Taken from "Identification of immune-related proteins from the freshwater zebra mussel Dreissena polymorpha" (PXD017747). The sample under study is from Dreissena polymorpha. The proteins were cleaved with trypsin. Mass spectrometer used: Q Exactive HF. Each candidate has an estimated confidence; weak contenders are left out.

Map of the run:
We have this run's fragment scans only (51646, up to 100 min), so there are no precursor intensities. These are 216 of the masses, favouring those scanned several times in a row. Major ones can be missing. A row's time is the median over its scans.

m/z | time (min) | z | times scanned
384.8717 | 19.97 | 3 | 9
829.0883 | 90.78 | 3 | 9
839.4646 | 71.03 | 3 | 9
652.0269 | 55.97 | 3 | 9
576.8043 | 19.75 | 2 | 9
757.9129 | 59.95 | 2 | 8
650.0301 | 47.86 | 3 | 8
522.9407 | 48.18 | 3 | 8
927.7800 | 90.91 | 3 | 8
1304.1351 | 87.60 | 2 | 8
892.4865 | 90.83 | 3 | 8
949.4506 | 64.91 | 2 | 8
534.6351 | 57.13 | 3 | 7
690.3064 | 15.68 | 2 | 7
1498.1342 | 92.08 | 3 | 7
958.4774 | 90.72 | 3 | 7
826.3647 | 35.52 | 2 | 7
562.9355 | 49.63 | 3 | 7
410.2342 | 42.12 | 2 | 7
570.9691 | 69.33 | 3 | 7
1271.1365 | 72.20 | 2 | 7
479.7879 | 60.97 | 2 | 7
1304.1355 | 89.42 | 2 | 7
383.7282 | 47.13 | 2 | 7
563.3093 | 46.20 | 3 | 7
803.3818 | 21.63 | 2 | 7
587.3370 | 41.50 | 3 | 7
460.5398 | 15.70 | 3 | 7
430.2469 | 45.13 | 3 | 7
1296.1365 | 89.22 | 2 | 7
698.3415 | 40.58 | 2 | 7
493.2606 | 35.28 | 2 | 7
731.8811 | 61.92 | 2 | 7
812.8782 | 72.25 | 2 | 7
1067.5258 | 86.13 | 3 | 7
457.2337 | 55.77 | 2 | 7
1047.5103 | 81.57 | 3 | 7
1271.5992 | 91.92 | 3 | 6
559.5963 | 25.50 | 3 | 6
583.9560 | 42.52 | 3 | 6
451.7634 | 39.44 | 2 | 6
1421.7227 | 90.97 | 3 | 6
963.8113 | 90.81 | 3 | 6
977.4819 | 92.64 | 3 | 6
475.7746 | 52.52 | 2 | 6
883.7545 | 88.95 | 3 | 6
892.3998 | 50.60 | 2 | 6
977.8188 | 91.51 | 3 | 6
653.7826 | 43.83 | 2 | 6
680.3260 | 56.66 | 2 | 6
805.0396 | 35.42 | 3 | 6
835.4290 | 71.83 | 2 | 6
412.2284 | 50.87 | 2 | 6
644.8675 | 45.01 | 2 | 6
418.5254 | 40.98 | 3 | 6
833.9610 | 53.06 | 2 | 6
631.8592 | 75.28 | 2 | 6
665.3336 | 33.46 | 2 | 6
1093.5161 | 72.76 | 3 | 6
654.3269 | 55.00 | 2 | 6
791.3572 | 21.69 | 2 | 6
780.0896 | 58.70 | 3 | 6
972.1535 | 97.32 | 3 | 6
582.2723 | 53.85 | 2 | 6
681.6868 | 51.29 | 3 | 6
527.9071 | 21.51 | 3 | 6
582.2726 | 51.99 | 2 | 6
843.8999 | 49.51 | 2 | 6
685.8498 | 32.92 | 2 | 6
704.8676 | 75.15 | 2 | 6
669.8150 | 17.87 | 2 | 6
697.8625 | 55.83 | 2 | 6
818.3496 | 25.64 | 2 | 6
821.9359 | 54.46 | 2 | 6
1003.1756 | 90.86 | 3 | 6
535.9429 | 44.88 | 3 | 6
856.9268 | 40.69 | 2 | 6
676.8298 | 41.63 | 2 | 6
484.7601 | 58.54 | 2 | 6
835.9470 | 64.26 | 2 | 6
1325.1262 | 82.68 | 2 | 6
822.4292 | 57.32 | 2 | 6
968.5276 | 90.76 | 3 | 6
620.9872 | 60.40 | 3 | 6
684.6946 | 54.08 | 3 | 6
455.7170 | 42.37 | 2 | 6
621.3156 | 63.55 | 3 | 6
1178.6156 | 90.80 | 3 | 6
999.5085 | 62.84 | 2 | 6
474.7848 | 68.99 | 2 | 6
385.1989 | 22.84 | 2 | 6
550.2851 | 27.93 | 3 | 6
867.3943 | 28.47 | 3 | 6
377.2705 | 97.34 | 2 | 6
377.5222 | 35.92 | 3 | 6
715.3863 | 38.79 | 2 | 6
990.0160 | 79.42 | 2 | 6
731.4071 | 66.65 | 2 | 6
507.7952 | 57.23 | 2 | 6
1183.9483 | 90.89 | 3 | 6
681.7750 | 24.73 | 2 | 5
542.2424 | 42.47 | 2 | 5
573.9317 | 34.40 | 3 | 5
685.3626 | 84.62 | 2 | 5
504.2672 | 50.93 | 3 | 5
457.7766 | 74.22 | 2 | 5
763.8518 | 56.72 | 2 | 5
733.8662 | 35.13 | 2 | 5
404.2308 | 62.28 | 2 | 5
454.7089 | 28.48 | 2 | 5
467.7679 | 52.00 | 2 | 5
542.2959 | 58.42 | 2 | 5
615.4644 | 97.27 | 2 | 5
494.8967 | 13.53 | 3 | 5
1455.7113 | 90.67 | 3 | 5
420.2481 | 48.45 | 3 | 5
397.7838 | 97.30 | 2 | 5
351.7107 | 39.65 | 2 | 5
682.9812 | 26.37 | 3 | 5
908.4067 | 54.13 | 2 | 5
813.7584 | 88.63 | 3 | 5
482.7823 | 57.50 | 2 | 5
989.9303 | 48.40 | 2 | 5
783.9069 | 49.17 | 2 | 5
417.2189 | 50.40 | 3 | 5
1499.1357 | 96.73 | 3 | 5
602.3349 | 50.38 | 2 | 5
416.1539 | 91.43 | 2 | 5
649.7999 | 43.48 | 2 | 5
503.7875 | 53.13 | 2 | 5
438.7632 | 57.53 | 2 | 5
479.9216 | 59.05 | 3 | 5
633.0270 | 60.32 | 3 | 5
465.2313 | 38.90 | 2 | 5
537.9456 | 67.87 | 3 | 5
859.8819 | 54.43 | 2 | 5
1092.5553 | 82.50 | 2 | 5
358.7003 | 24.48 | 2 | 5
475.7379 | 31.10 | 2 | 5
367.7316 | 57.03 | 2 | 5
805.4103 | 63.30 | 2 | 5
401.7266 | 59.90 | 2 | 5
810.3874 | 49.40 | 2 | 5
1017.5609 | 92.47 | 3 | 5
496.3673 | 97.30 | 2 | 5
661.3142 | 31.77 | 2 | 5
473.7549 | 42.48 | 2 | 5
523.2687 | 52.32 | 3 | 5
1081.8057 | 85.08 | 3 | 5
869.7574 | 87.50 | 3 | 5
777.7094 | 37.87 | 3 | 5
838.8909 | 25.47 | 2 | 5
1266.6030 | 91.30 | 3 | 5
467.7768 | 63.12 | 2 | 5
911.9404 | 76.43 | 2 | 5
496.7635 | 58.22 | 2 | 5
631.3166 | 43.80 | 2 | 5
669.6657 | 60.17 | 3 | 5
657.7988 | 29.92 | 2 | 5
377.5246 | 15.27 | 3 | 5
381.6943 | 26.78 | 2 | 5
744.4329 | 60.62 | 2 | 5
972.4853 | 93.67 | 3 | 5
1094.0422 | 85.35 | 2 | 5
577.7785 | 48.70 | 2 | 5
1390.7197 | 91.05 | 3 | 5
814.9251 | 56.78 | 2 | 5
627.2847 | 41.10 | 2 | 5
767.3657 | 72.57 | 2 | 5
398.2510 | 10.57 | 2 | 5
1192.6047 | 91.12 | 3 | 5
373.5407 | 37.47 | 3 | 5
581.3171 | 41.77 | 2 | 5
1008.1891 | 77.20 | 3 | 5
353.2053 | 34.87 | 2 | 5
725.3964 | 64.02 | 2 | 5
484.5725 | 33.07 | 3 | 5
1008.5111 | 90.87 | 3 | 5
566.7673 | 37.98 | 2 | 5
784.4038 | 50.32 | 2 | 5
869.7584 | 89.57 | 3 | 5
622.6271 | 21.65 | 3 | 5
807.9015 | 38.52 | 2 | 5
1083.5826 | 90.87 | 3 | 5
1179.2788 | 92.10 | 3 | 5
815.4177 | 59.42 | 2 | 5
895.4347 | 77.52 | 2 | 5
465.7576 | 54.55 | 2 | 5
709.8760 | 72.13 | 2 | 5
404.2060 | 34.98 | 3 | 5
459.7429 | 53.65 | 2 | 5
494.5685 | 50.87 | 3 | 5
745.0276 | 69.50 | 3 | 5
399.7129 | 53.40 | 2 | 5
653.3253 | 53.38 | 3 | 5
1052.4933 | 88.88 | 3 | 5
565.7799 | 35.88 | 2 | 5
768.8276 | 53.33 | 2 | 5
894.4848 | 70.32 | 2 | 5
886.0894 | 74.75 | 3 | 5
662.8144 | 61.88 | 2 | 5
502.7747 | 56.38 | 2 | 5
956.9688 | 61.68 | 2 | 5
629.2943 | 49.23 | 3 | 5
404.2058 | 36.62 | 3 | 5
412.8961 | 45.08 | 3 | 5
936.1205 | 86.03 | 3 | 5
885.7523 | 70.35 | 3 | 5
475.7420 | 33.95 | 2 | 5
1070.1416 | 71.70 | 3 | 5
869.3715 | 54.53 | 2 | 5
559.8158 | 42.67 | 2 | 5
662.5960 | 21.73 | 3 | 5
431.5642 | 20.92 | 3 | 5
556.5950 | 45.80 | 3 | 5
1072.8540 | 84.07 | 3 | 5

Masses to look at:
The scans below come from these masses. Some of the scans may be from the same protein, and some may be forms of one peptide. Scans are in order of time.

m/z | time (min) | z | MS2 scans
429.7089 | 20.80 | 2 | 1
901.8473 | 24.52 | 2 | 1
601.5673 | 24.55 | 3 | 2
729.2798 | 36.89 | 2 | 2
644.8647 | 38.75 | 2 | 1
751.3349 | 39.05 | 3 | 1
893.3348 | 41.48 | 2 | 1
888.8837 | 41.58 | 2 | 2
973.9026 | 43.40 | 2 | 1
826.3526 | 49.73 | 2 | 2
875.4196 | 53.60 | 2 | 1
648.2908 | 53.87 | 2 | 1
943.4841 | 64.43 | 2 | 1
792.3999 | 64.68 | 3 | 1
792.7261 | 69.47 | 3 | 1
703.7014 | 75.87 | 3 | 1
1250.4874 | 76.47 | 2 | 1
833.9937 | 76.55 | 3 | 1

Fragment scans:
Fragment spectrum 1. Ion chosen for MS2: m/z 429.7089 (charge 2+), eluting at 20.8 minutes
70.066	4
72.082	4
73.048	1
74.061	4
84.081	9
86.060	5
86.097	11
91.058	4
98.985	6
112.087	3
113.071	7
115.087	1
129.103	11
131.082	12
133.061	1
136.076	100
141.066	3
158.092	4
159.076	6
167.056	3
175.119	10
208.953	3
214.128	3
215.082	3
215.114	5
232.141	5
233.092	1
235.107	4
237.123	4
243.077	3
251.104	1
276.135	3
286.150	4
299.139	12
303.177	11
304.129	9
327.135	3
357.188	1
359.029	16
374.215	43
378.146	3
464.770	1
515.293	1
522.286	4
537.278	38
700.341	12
Best candidate: GTYYAAGR (confident)
Assigned peaks:
y1	175.119
y2	232.141
y3	303.177
y4	374.215
y5	537.278
y6	700.341
b2	159.076
y1-NH3	158.092
y2-H2O	214.128
y2-NH3	215.114
y3-NH3	286.150
y4-NH3	357.188
b2-H2O	141.066
b3-H2O	304.129
a2	131.082
int YA	235.107
int YY-CO	299.139
int YY	327.135
Imm-T	74.061
Imm-R-NH3	112.087
Imm-Y	136.076

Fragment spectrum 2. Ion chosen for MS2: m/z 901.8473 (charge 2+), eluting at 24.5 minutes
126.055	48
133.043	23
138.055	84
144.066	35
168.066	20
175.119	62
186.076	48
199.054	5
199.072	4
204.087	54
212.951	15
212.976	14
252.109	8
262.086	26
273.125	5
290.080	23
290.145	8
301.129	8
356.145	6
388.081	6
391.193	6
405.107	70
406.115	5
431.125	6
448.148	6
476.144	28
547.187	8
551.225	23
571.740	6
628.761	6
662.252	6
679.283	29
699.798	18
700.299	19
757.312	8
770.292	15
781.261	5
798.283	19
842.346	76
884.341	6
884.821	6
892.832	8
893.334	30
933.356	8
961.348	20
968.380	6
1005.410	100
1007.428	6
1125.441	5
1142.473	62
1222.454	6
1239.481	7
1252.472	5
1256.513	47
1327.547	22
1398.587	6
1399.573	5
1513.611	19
Best candidate: C(cam)EDAANHYYQC(cam)TDR (confident)
Assigned peaks:
y1	175.119
y2	290.145
y3	391.193
y4	551.225
y5	679.283
y6	842.346
y7	1005.410
y8	1142.473
y8^2+	571.740
y9	1256.513
y9^2+	628.761
y10	1327.547
y11	1398.587
y11^2+	699.798
y12	1513.611
y12^2+	757.312
b2	290.080
b3	405.107
b4	476.144
b5	547.187
b7	798.283
b8	961.348
b10	1252.472
y5-NH3	662.252
y8-NH3	1125.441
y9-NH3	1239.481
b7-NH3	781.261
a1	133.043
a2	262.086
a4	448.148
a7	770.292
a8	933.356
precursor-NH3^2+	893.334
int NH	252.109
int HY	301.129
y11^2+ 13C	700.299

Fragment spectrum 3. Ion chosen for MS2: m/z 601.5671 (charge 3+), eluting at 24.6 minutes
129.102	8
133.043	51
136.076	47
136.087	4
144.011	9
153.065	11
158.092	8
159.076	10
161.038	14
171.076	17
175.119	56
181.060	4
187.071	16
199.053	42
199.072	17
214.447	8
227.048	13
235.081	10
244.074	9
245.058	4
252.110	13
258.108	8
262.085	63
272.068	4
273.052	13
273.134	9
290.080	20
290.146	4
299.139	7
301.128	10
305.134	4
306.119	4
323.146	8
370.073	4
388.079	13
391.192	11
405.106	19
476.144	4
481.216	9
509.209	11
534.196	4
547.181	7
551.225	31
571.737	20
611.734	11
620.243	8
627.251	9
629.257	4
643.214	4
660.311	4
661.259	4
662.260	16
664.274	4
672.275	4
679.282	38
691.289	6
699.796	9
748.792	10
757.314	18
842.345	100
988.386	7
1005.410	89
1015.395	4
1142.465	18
Same neutral mass as scan 2, at another charge and at about the same time. Recurring here: scan 2's y4, y5, y6, y7, y8, y8^2+, y11^2+ and y12^2+.
Best candidate: C(cam)EDAANHYYQC(cam)TDR (confident)
Assigned peaks:
y1	175.119
y2	290.146
y3	391.192
y4	551.225
y5	679.282
y6	842.345
y7	1005.410
y8	1142.465
y8^2+	571.737
y10^2+	664.274
y11^2+	699.796
y12^2+	757.314
b2	290.080
b3	405.106
b4	476.144
b5	547.181
y1-NH3	158.092
y4-NH3	534.196
y5-NH3	662.260
y7-NH3	988.386
y9-NH3^2+	620.243
y11-NH3^2+	691.289
y12-NH3^2+	748.792
b2-H2O	272.068
b6-H2O	643.214
a1	133.043
a2	262.085
int DA-CO	159.076
int DA	187.071
int NH	252.110
int DAA	258.108
int HY-CO	273.134
int HY	301.128
int ANH	323.146
Imm-Y	136.076

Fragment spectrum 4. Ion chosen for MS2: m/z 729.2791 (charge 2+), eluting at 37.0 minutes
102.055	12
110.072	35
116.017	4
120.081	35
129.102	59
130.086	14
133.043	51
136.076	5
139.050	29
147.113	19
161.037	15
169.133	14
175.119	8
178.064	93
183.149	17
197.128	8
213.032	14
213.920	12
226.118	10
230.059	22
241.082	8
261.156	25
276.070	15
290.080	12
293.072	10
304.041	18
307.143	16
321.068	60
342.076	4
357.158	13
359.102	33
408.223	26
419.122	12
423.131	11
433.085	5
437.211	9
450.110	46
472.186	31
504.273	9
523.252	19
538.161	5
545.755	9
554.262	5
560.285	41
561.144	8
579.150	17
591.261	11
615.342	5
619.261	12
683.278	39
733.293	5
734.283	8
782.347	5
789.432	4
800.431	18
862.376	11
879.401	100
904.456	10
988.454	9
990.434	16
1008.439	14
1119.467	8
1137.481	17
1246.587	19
Best candidate: C(cam)C(cam)EEPVC(cam)DFNK (confident)
Assigned peaks:
y1	147.113
y2	261.156
y3	408.223
y4	523.252
y5	683.278
y6	782.347
y7	879.401
y8	1008.439
y9	1137.481
b2	321.068
b3	450.110
b4	579.150
y1-H2O	129.102
y1-NH3	130.086
y7-NH3	862.376
y8-H2O	990.434
y9-H2O	1119.467
b4-H2O	561.144
a1	133.043
a2	293.072
int PV-CO	169.133
int PV	197.128
int C(cam)E	290.080
int PVC(cam)	357.158
int C(cam)EE	419.122
int C(cam)DF	423.131
int PVC(cam)D	472.186
int PVC(cam)DFN	733.293
Imm-E	102.055
Imm-F	120.081

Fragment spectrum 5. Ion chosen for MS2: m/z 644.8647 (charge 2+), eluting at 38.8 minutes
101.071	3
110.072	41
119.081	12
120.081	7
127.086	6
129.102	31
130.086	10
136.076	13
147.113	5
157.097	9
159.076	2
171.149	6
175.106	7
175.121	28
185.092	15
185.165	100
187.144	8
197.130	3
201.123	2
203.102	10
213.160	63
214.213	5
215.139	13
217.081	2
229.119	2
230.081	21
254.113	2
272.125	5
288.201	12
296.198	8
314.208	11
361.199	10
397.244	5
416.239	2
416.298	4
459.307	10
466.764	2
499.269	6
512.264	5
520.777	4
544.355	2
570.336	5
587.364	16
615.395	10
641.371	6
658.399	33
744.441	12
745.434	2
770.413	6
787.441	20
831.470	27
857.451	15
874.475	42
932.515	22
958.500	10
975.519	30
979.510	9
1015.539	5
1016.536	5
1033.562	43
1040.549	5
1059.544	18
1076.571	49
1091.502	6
Best candidate: VLTTSEAQK(carb)LR (fairly confident)
Assigned peaks:
y1	175.121
y2	288.201
y3	459.307
y4	587.364
y5	658.399
y6	787.441
y7	874.475
y8	975.519
y9	1076.571
b2	213.160
b3	314.208
y4-NH3	570.336
y5-NH3	641.371
y6-NH3	770.413
y7-NH3	857.451
y8-NH3	958.500
y9-NH3	1059.544
b3-H2O	296.198
b4-H2O	397.244
a2	185.165
int TT-CO	175.106
int TT-H2O	185.092
int LT-CO	187.144
int LT-H2O	197.130
int TT	203.102
int LT	215.139
int SE	217.081
Imm-Q	101.071

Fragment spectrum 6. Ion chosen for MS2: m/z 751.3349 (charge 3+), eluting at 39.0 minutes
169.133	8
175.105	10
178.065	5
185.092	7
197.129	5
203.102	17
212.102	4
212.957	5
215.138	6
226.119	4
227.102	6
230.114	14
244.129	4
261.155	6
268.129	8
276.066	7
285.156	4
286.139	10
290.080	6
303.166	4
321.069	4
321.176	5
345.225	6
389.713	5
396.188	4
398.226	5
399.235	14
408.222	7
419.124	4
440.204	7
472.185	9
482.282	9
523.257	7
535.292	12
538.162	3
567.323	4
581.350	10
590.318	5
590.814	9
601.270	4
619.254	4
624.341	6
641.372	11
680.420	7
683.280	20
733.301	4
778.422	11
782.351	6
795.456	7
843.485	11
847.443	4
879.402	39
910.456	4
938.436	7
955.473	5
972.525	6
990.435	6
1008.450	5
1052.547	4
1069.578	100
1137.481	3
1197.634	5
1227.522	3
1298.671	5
Compared with scan 4, the neutral mass is about 794.44 Da heavier. The peaks in common include that scan's y2, y3, y4, y5, y6, y7, y8 and y9.
Best candidate: LERPAGK(carb)C(cam)C(cam)EEPVC(cam)DFNK (fairly confident)
Assigned peaks:
y2	261.155
y3	408.222
y4	523.257
y5	683.280
y6	782.351
y7	879.402
y7^2+	440.204
y8	1008.450
y9	1137.481
b3	399.235
b5	567.323
b6	624.341
b7	795.456
b7^2+	398.226
b8	955.473
y2-NH3	244.129
y8-H2O	990.435
b7-NH3	778.422
b7-NH3^2+	389.713
b8-NH3	938.436
b10-NH3	1227.522
a2	215.138
int PAG	226.119
int C(cam)EE	419.124
int PVC(cam)D	472.185
int PVC(cam)DF	619.254

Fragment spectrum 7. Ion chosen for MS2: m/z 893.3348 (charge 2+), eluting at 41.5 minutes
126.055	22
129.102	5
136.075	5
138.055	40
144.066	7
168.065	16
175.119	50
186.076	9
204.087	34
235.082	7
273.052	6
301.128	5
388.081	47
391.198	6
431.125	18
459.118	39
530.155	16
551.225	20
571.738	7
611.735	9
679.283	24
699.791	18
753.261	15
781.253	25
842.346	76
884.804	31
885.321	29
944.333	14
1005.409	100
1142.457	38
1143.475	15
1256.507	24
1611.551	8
Relative to scan 3, this peptide measures about 17.02 Da lighter. The peaks in common include that scan's y1, y3, y4, y5, y6, y7, y8^2+ and y11^2+. Shifted by that mass: that scan's b2 to 273.052, b3 to 388.081, b4 to 459.118, b5 to 530.155.
Best candidate: C(pyrocam)EDAANHYYQC(cam)TDR (leaning)
Assigned peaks:
y1	175.119
y3	391.198
y4	551.225
y5	679.283
y6	842.346
y7	1005.409
y8^2+	571.738
y9	1256.507
y11^2+	699.791
b2	273.052
b3	388.081
b4	459.118
b5	530.155
b7	781.253
b13	1611.551
a4	431.125
a7	753.261
int HY	301.128
Imm-Y	136.075

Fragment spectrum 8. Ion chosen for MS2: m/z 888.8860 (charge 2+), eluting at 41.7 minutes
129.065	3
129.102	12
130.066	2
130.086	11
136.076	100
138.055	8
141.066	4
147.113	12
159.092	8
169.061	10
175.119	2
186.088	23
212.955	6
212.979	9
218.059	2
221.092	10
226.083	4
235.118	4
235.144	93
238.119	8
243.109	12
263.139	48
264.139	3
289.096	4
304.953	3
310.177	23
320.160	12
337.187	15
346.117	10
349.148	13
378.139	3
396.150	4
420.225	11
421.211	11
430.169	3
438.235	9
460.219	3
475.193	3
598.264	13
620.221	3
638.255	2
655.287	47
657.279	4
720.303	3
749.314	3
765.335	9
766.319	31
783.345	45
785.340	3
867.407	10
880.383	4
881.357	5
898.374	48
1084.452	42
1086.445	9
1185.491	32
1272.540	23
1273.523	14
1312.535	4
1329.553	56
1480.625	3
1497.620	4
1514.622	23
Best candidate: VYGQGSTWDQGC(cam)QYK (confident)
Assigned peaks:
y1	147.113
y2	310.177
y3	438.235
y4	598.264
y5	655.287
y6	783.345
y7	898.374
y8	1084.452
y9	1185.491
y10	1272.540
y11	1329.553
y13	1514.622
b2	263.139
b3	320.160
y1-H2O	129.102
y1-NH3	130.086
y3-H2O	420.225
y3-NH3	421.211
y5-NH3	638.255
y6-NH3	766.319
y11-NH3	1312.535
y12-H2O^2+	720.303
a2	235.144
int GQ	186.088
int GC(cam)	218.059
int YG	221.092
int GQG	243.109
int C(cam)Q	289.096
int QGC(cam)	346.117
int YGQ	349.148
int WDQ	430.169
Imm-Y	136.076
Imm-W	159.092

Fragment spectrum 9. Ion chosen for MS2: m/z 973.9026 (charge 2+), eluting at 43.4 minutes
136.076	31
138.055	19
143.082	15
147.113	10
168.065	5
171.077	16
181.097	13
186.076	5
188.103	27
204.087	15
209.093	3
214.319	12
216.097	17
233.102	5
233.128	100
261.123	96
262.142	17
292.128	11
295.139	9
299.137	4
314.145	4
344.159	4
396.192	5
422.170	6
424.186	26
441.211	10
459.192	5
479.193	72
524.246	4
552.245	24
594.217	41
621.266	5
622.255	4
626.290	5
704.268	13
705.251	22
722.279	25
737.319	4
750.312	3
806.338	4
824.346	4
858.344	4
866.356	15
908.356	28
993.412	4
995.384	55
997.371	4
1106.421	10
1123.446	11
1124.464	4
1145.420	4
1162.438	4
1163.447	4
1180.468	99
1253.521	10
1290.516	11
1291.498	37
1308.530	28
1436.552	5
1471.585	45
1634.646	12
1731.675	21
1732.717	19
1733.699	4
Best candidate: NTPYYQGQSWQDGC(cam)DK (confident)
Assigned peaks:
y1	147.113
y2	262.142
y3	422.170
y4	479.193
y5	594.217
y6	722.279
y7	908.356
y8	995.384
y9	1123.446
y10	1180.468
y11	1308.530
y12	1471.585
y13	1634.646
y14	1731.675
y14^2+	866.356
b2	216.097
b7	824.346
y6-H2O	704.268
y6-NH3	705.251
y9-NH3	1106.421
y10-H2O	1162.438
y10-NH3	1163.447
y11-H2O	1290.516
y11-NH3	1291.498
b3-H2O	295.139
b4-NH3	459.192
b5-H2O	621.266
b5-NH3	622.255
b6-NH3	750.312
b7-H2O	806.338
a2	188.103
int PY-CO	233.128
int PY	261.123
int YQ	292.128
int QGQ	314.145
int PYY	424.186
int PYYQ	552.245
Imm-Y	136.076

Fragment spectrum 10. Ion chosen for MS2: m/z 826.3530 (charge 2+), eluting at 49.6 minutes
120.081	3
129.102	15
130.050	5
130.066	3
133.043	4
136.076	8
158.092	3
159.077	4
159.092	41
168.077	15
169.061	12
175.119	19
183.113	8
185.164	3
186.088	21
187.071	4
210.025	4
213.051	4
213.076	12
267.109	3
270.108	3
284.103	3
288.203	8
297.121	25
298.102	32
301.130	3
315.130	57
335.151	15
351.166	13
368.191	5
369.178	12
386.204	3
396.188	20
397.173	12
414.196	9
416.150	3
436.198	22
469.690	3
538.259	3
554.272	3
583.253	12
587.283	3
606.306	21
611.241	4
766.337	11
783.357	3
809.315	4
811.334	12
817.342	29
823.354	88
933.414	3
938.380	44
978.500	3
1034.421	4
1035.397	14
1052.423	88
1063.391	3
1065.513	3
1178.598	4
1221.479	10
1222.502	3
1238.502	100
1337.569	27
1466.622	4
Best candidate: QGEVWNDGC(cam)GLTC(cam)R (confident)
Assigned peaks:
y1	175.119
y2	335.151
y3	436.198
y5	606.306
y6	766.337
y7	823.354
y8	938.380
y8^2+	469.690
y9	1052.423
y10	1238.502
y11	1337.569
y12	1466.622
b2	186.088
b3	315.130
b4	414.196
y9-H2O	1034.421
y9-NH3	1035.397
y10-NH3	1221.479
y10-NH3^2+	611.241
b2-H2O	168.077
b2-NH3	169.061
b3-H2O	297.121
b3-NH3	298.102
b4-H2O	396.188
b4-NH3	397.173
b5-NH3	583.253
b7-H2O	811.334
a2	158.092
a4	386.204
precursor-H2O^2+	817.342
int GE-CO	159.077
int GE	187.071
int WN	301.130
Imm-C(cam)	133.043
Imm-W	159.092

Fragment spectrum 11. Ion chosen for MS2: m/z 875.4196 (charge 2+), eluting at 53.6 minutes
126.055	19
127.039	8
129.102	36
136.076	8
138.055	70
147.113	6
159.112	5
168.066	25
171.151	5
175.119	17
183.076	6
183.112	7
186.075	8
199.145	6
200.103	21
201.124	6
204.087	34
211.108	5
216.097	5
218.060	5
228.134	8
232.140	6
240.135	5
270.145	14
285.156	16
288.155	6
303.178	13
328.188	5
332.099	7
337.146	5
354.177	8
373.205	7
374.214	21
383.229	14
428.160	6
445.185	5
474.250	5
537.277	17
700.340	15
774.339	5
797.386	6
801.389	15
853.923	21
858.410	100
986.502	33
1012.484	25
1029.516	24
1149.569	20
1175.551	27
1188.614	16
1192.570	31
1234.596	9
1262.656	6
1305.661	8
Relative to scan 1, the neutral mass is about 891.42 Da heavier. Recurring here: that scan's y1, y2, y3, y4, y5 and y6.
Best candidate: LNGC(cam)LYK(carb)GTYYAAGR (fairly confident)
Assigned peaks:
y1	175.119
y2	232.140
y3	303.178
y4	374.214
y5	537.277
y6	700.340
y7	801.389
y8	858.410
y9	1029.516
y10	1192.570
y11	1305.661
b2	228.134
b3	285.156
b4	445.185
y9-NH3	1012.484
y10-NH3	1175.551
b2-NH3	211.108
b4-NH3	428.160
int AAG	200.103
int GC(cam)	218.060
int NGC(cam)	332.099
Imm-Y	136.076

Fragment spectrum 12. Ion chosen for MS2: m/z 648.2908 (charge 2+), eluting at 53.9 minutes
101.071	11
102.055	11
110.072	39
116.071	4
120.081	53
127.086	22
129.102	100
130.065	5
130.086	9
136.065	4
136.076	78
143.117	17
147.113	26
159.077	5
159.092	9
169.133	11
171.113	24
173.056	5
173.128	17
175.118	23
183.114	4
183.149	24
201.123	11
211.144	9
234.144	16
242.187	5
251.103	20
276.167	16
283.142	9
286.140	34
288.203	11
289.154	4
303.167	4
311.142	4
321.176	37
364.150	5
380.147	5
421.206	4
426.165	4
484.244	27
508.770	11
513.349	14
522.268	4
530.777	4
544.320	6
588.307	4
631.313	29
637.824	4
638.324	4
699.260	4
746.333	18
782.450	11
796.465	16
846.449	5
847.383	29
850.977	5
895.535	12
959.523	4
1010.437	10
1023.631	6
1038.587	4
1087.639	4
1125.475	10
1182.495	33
Best candidate: IGDYTDFYSSK (confident)
Assigned peaks:
y1	147.113
y2	234.144
y3	321.176
y4	484.244
y5	631.313
y6	746.333
y7	847.383
y8	1010.437
y9	1125.475
y10	1182.495
b2	171.113
b3	286.140
y1-H2O	129.102
y1-NH3	130.086
y3-H2O	303.167
a2	143.117
int GD	173.056
int YS	251.103
int FY-CO	283.142
int FY	311.142
int TDF	364.150
int DYT	380.147
int DFY	426.165
Imm-F	120.081
Imm-Y	136.076

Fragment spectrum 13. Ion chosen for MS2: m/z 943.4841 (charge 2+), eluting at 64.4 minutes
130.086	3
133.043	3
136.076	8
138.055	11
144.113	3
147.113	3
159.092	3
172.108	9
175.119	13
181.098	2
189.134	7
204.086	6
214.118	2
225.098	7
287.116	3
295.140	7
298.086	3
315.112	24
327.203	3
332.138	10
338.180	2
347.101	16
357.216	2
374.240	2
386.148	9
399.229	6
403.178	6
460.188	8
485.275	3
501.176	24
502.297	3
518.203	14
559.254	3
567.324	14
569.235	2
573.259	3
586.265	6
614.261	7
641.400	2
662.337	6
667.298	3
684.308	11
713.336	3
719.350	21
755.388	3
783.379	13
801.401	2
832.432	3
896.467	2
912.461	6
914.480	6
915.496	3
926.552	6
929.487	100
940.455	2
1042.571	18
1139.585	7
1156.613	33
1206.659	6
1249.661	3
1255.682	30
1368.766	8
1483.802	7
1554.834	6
Best candidate: K(carb)C(cam)ADIVNLPLGC(cam)QQVK (leaning); or (carb)-KC(cam)ADIVNLPLGC(cam)QQVK (doubtful)
Assigned peaks, assuming the first:
y1	147.113
y3	374.240
y4	502.297
y6	719.350
y7	832.432
y8	929.487
y9	1042.571
y10	1156.613
y11	1255.682
y12	1368.766
y13	1483.802
y14	1554.834
b2	332.138
b3	403.178
b4	518.203
y1-NH3	130.086
y3-NH3	357.216
y4-NH3	485.275
y8-NH3	912.461
y10-NH3	1139.585
b2-NH3	315.112
b3-NH3	386.148
b4-NH3	501.176
b5-NH3	614.261
b8-NH3	940.455
a1	144.113
int VN	214.118
int IVN	327.203
int C(cam)AD	347.101
int C(cam)ADI	460.188
Imm-C(cam)	133.043

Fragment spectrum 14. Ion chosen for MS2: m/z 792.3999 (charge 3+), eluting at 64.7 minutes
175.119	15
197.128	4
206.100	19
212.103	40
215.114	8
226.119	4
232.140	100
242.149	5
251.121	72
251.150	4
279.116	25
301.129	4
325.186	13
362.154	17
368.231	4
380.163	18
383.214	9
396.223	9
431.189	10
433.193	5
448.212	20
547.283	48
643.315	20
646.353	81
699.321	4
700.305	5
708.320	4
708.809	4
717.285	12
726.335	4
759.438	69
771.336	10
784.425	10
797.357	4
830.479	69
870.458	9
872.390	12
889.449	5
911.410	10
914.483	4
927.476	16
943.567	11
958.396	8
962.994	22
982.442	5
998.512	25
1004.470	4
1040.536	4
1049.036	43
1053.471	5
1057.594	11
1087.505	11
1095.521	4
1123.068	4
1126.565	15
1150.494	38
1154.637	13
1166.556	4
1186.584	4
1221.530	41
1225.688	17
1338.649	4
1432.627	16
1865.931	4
Best candidate: MFTAANGDRADAPNIAIVVTDGR (confident)
Assigned peaks:
y1	175.119
y2	232.140
y4	448.212
y5	547.283
y6	646.353
y7	759.438
y8	830.479
y10	1057.594
y12	1225.688
y15^2+	784.425
y17^2+	870.458
y18^2+	927.476
y19^2+	962.994
y20^2+	998.512
y21^2+	1049.036
b2	279.116
b3	380.163
b11	1150.494
b12	1221.530
b14	1432.627
y2-NH3	215.114
y4-NH3	431.189
b3-H2O	362.154
b4-H2O	433.193
a2	251.121
int PN	212.103
int PNI	325.186
int APNI	396.223

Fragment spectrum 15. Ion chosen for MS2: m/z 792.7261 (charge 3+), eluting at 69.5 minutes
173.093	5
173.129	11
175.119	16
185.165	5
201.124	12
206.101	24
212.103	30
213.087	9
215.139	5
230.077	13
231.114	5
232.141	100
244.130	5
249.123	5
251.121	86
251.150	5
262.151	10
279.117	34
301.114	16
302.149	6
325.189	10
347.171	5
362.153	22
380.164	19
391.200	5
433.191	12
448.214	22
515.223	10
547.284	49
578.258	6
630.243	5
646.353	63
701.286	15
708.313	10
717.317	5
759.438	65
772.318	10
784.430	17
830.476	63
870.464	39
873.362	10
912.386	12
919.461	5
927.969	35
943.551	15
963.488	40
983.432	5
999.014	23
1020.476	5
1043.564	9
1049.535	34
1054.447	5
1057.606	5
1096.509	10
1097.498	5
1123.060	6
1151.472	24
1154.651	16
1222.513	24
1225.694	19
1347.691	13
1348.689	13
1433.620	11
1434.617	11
Compared with scan 14, the neutral mass is about 0.98 Da heavier. Recurring here: scan 14's y5, y6, y7, y8, y10, y12, y15^2+ and y17^2+. Moved by the same mass, divided by the ion's charge: scan 14's b11 to 1151.472, b12 to 1222.513, b14 to 1433.620, y18^2+ to 927.969, y19^2+ to 963.488.
Best candidate: MFTAAN(deam)GDRADAPNIAIVVTDGR (confident)
Assigned peaks:
y1	175.119
y2	232.141
y3	347.171
y4	448.214
y5	547.284
y6	646.353
y7	759.438
y8	830.476
y9	943.551
y10	1057.606
y11	1154.651
y12	1225.694
y15^2+	784.430
y17^2+	870.464
y18^2+	927.969
y19^2+	963.488
y20^2+	999.014
y21^2+	1049.535
y22^2+	1123.060
b2	279.117
b3	380.164
b11	1151.472
b12	1222.513
b14	1433.620
b14^2+	717.317
y18-NH3^2+	919.461
b3-H2O	362.153
b4-H2O	433.191
b14-H2O^2+	708.313
a2	251.121
int TA	173.093
int VT-CO	173.129
int VT	201.124
int PN	212.103
int FT-H2O	231.114
int TAA	244.130
int FT	249.123
int PNI	325.189
int FTAA	391.200
b14 13C	1434.617

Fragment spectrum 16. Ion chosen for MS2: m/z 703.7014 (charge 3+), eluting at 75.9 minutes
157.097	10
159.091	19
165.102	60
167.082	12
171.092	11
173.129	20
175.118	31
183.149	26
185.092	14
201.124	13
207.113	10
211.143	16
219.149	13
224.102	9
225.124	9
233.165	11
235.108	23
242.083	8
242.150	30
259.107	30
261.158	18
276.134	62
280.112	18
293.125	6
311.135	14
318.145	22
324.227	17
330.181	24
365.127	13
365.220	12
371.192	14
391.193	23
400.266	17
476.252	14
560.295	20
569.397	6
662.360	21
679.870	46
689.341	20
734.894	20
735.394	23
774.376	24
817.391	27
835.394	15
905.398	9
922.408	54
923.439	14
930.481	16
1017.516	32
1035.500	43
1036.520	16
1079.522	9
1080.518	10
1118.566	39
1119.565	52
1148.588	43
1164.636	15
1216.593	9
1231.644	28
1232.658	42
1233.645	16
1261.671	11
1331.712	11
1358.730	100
Best candidate: none found

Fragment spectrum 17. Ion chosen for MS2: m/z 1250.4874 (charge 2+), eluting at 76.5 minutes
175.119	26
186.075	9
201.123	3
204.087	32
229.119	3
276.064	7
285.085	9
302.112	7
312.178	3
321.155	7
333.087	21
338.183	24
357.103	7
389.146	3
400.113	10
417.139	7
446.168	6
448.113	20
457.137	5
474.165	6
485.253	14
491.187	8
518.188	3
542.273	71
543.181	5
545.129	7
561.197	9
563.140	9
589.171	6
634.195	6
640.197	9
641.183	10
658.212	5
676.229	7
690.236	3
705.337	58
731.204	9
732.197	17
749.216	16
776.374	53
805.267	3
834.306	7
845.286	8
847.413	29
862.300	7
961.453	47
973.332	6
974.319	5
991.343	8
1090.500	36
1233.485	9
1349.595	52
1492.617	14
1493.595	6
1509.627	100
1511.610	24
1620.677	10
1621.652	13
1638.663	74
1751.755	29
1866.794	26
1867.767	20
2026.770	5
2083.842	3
Best candidate: WDDGC(cam)DLEC(cam)VC(cam)ENAAYGFYR (confident)
Assigned peaks:
y1	175.119
y2	338.183
y3	485.253
y4	542.273
y5	705.337
y6	776.374
y7	847.413
y8	961.453
y9	1090.500
y11	1349.595
y12	1509.627
y13	1638.663
y14	1751.755
y15	1866.794
y17	2083.842
b2	302.112
b3	417.139
b4	474.165
b5	634.195
b6	749.216
b7	862.300
b8	991.343
y2-NH3	321.155
y10-NH3	1233.485
y12-NH3	1492.617
y13-H2O	1620.677
y13-NH3	1621.652
b6-H2O	731.204
b8-H2O	973.332
a3	389.146
a4	446.168
a7	834.306
int DL-CO	201.123
int DL	229.119
int C(cam)D	276.064
int DGC(cam)	333.087
int DDGC(cam)	448.113
int C(cam)DLE	518.188

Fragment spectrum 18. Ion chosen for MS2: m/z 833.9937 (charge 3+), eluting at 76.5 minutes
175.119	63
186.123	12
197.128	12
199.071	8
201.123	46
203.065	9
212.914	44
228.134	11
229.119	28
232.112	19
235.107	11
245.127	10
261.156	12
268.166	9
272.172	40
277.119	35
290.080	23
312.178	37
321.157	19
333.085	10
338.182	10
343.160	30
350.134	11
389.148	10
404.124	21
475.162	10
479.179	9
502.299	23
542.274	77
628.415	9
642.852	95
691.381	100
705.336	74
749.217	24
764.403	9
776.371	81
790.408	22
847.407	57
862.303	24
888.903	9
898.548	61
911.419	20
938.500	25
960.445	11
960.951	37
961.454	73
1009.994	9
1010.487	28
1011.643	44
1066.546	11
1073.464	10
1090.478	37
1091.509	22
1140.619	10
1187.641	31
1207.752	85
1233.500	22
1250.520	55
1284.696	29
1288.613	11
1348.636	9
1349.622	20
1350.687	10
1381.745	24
Same neutral mass as scan 17, in a different charge state and at about the same time. Shared peaks include that scan's y1, y2, y4, y5, y6, y7, y8 and y9.
Best candidate: WDDGC(cam)DLEC(cam)VC(cam)ENAAYGFYR (confident)
Assigned peaks:
y1	175.119
y2	338.182
y4	542.274
y5	705.336
y6	776.371
y7	847.407
y8	961.454
y9	1090.478
y10	1250.520
b6	749.217
b7	862.303
y2-NH3	321.157
y9-NH3	1073.464
y10-NH3	1233.500
a3	389.148
int DGC(cam)	333.085
int C(cam)EN	404.124
int C(cam)ENA	475.162

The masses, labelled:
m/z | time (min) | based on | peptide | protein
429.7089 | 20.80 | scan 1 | GTYYAAGR | Uncharacterized protein (A0A9D4E9N2)
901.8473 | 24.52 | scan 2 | C(cam)EDAANHYYQC(cam)TDR | Uncharacterized protein (A0A9D4E9N2)
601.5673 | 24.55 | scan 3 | C(cam)EDAANHYYQC(cam)TDR | Uncharacterized protein (A0A9D4E9N2)
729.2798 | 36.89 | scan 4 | C(cam)C(cam)EEPVC(cam)DFNK | Uncharacterized protein (A0A9D4E9N2)
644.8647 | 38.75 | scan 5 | VLTTSEAQK(carb)LR | Uncharacterized protein (A0A9D4E9N2)
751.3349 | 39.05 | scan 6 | LERPAGK(carb)C(cam)C(cam)EEPVC(cam)DFNK | Uncharacterized protein (A0A9D4E9N2)
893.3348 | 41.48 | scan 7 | C(pyrocam)EDAANHYYQC(cam)TDR (uncertain) | Uncharacterized protein (A0A9D4E9N2), if the peptide is right
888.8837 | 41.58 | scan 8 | VYGQGSTWDQGC(cam)QYK | Uncharacterized protein (A0A9D4E9N2)
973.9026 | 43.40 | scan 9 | NTPYYQGQSWQDGC(cam)DK | Uncharacterized protein (A0A9D4E9N2)
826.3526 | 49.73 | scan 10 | QGEVWNDGC(cam)GLTC(cam)R | Uncharacterized protein (A0A9D4E9N2)
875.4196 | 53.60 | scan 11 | LNGC(cam)LYK(carb)GTYYAAGR | Uncharacterized protein (A0A9D4E9N2)
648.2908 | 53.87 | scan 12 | IGDYTDFYSSK | Fumarylacetoacetase (A0A9D4EQU1)
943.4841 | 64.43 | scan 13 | K(carb)C(cam)ADIVNLPLGC(cam)QQVK (site uncertain) | Uncharacterized protein (A0A9D4E9N2)
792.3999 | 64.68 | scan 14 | MFTAANGDRADAPNIAIVVTDGR | Uncharacterized protein (A0A9D4E9N2)
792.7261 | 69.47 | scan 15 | MFTAAN(deam)GDRADAPNIAIVVTDGR | Uncharacterized protein (A0A9D4E9N2)
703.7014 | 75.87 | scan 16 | unlabelled | -
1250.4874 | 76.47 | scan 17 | WDDGC(cam)DLEC(cam)VC(cam)ENAAYGFYR | Uncharacterized protein (A0A9D4E9N2)
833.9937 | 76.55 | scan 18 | WDDGC(cam)DLEC(cam)VC(cam)ENAAYGFYR | Uncharacterized protein (A0A9D4E9N2)

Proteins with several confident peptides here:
- Scans 1, 2, 3, 4, 5, 6, 8, 9, 10, 11, 13, 14, 15, 17 and 18: 12 peptides of Uncharacterized protein (DPMN_176532, A0A9D4E9N2). These scans cover residues 794-816, 821-831, 1089-1104, 1134-1151, 1239-1258, 1262-1277, 1335-1349, 1467-1481 and 1558-1585 of its 1687 residues. Scan 7 may belong here too.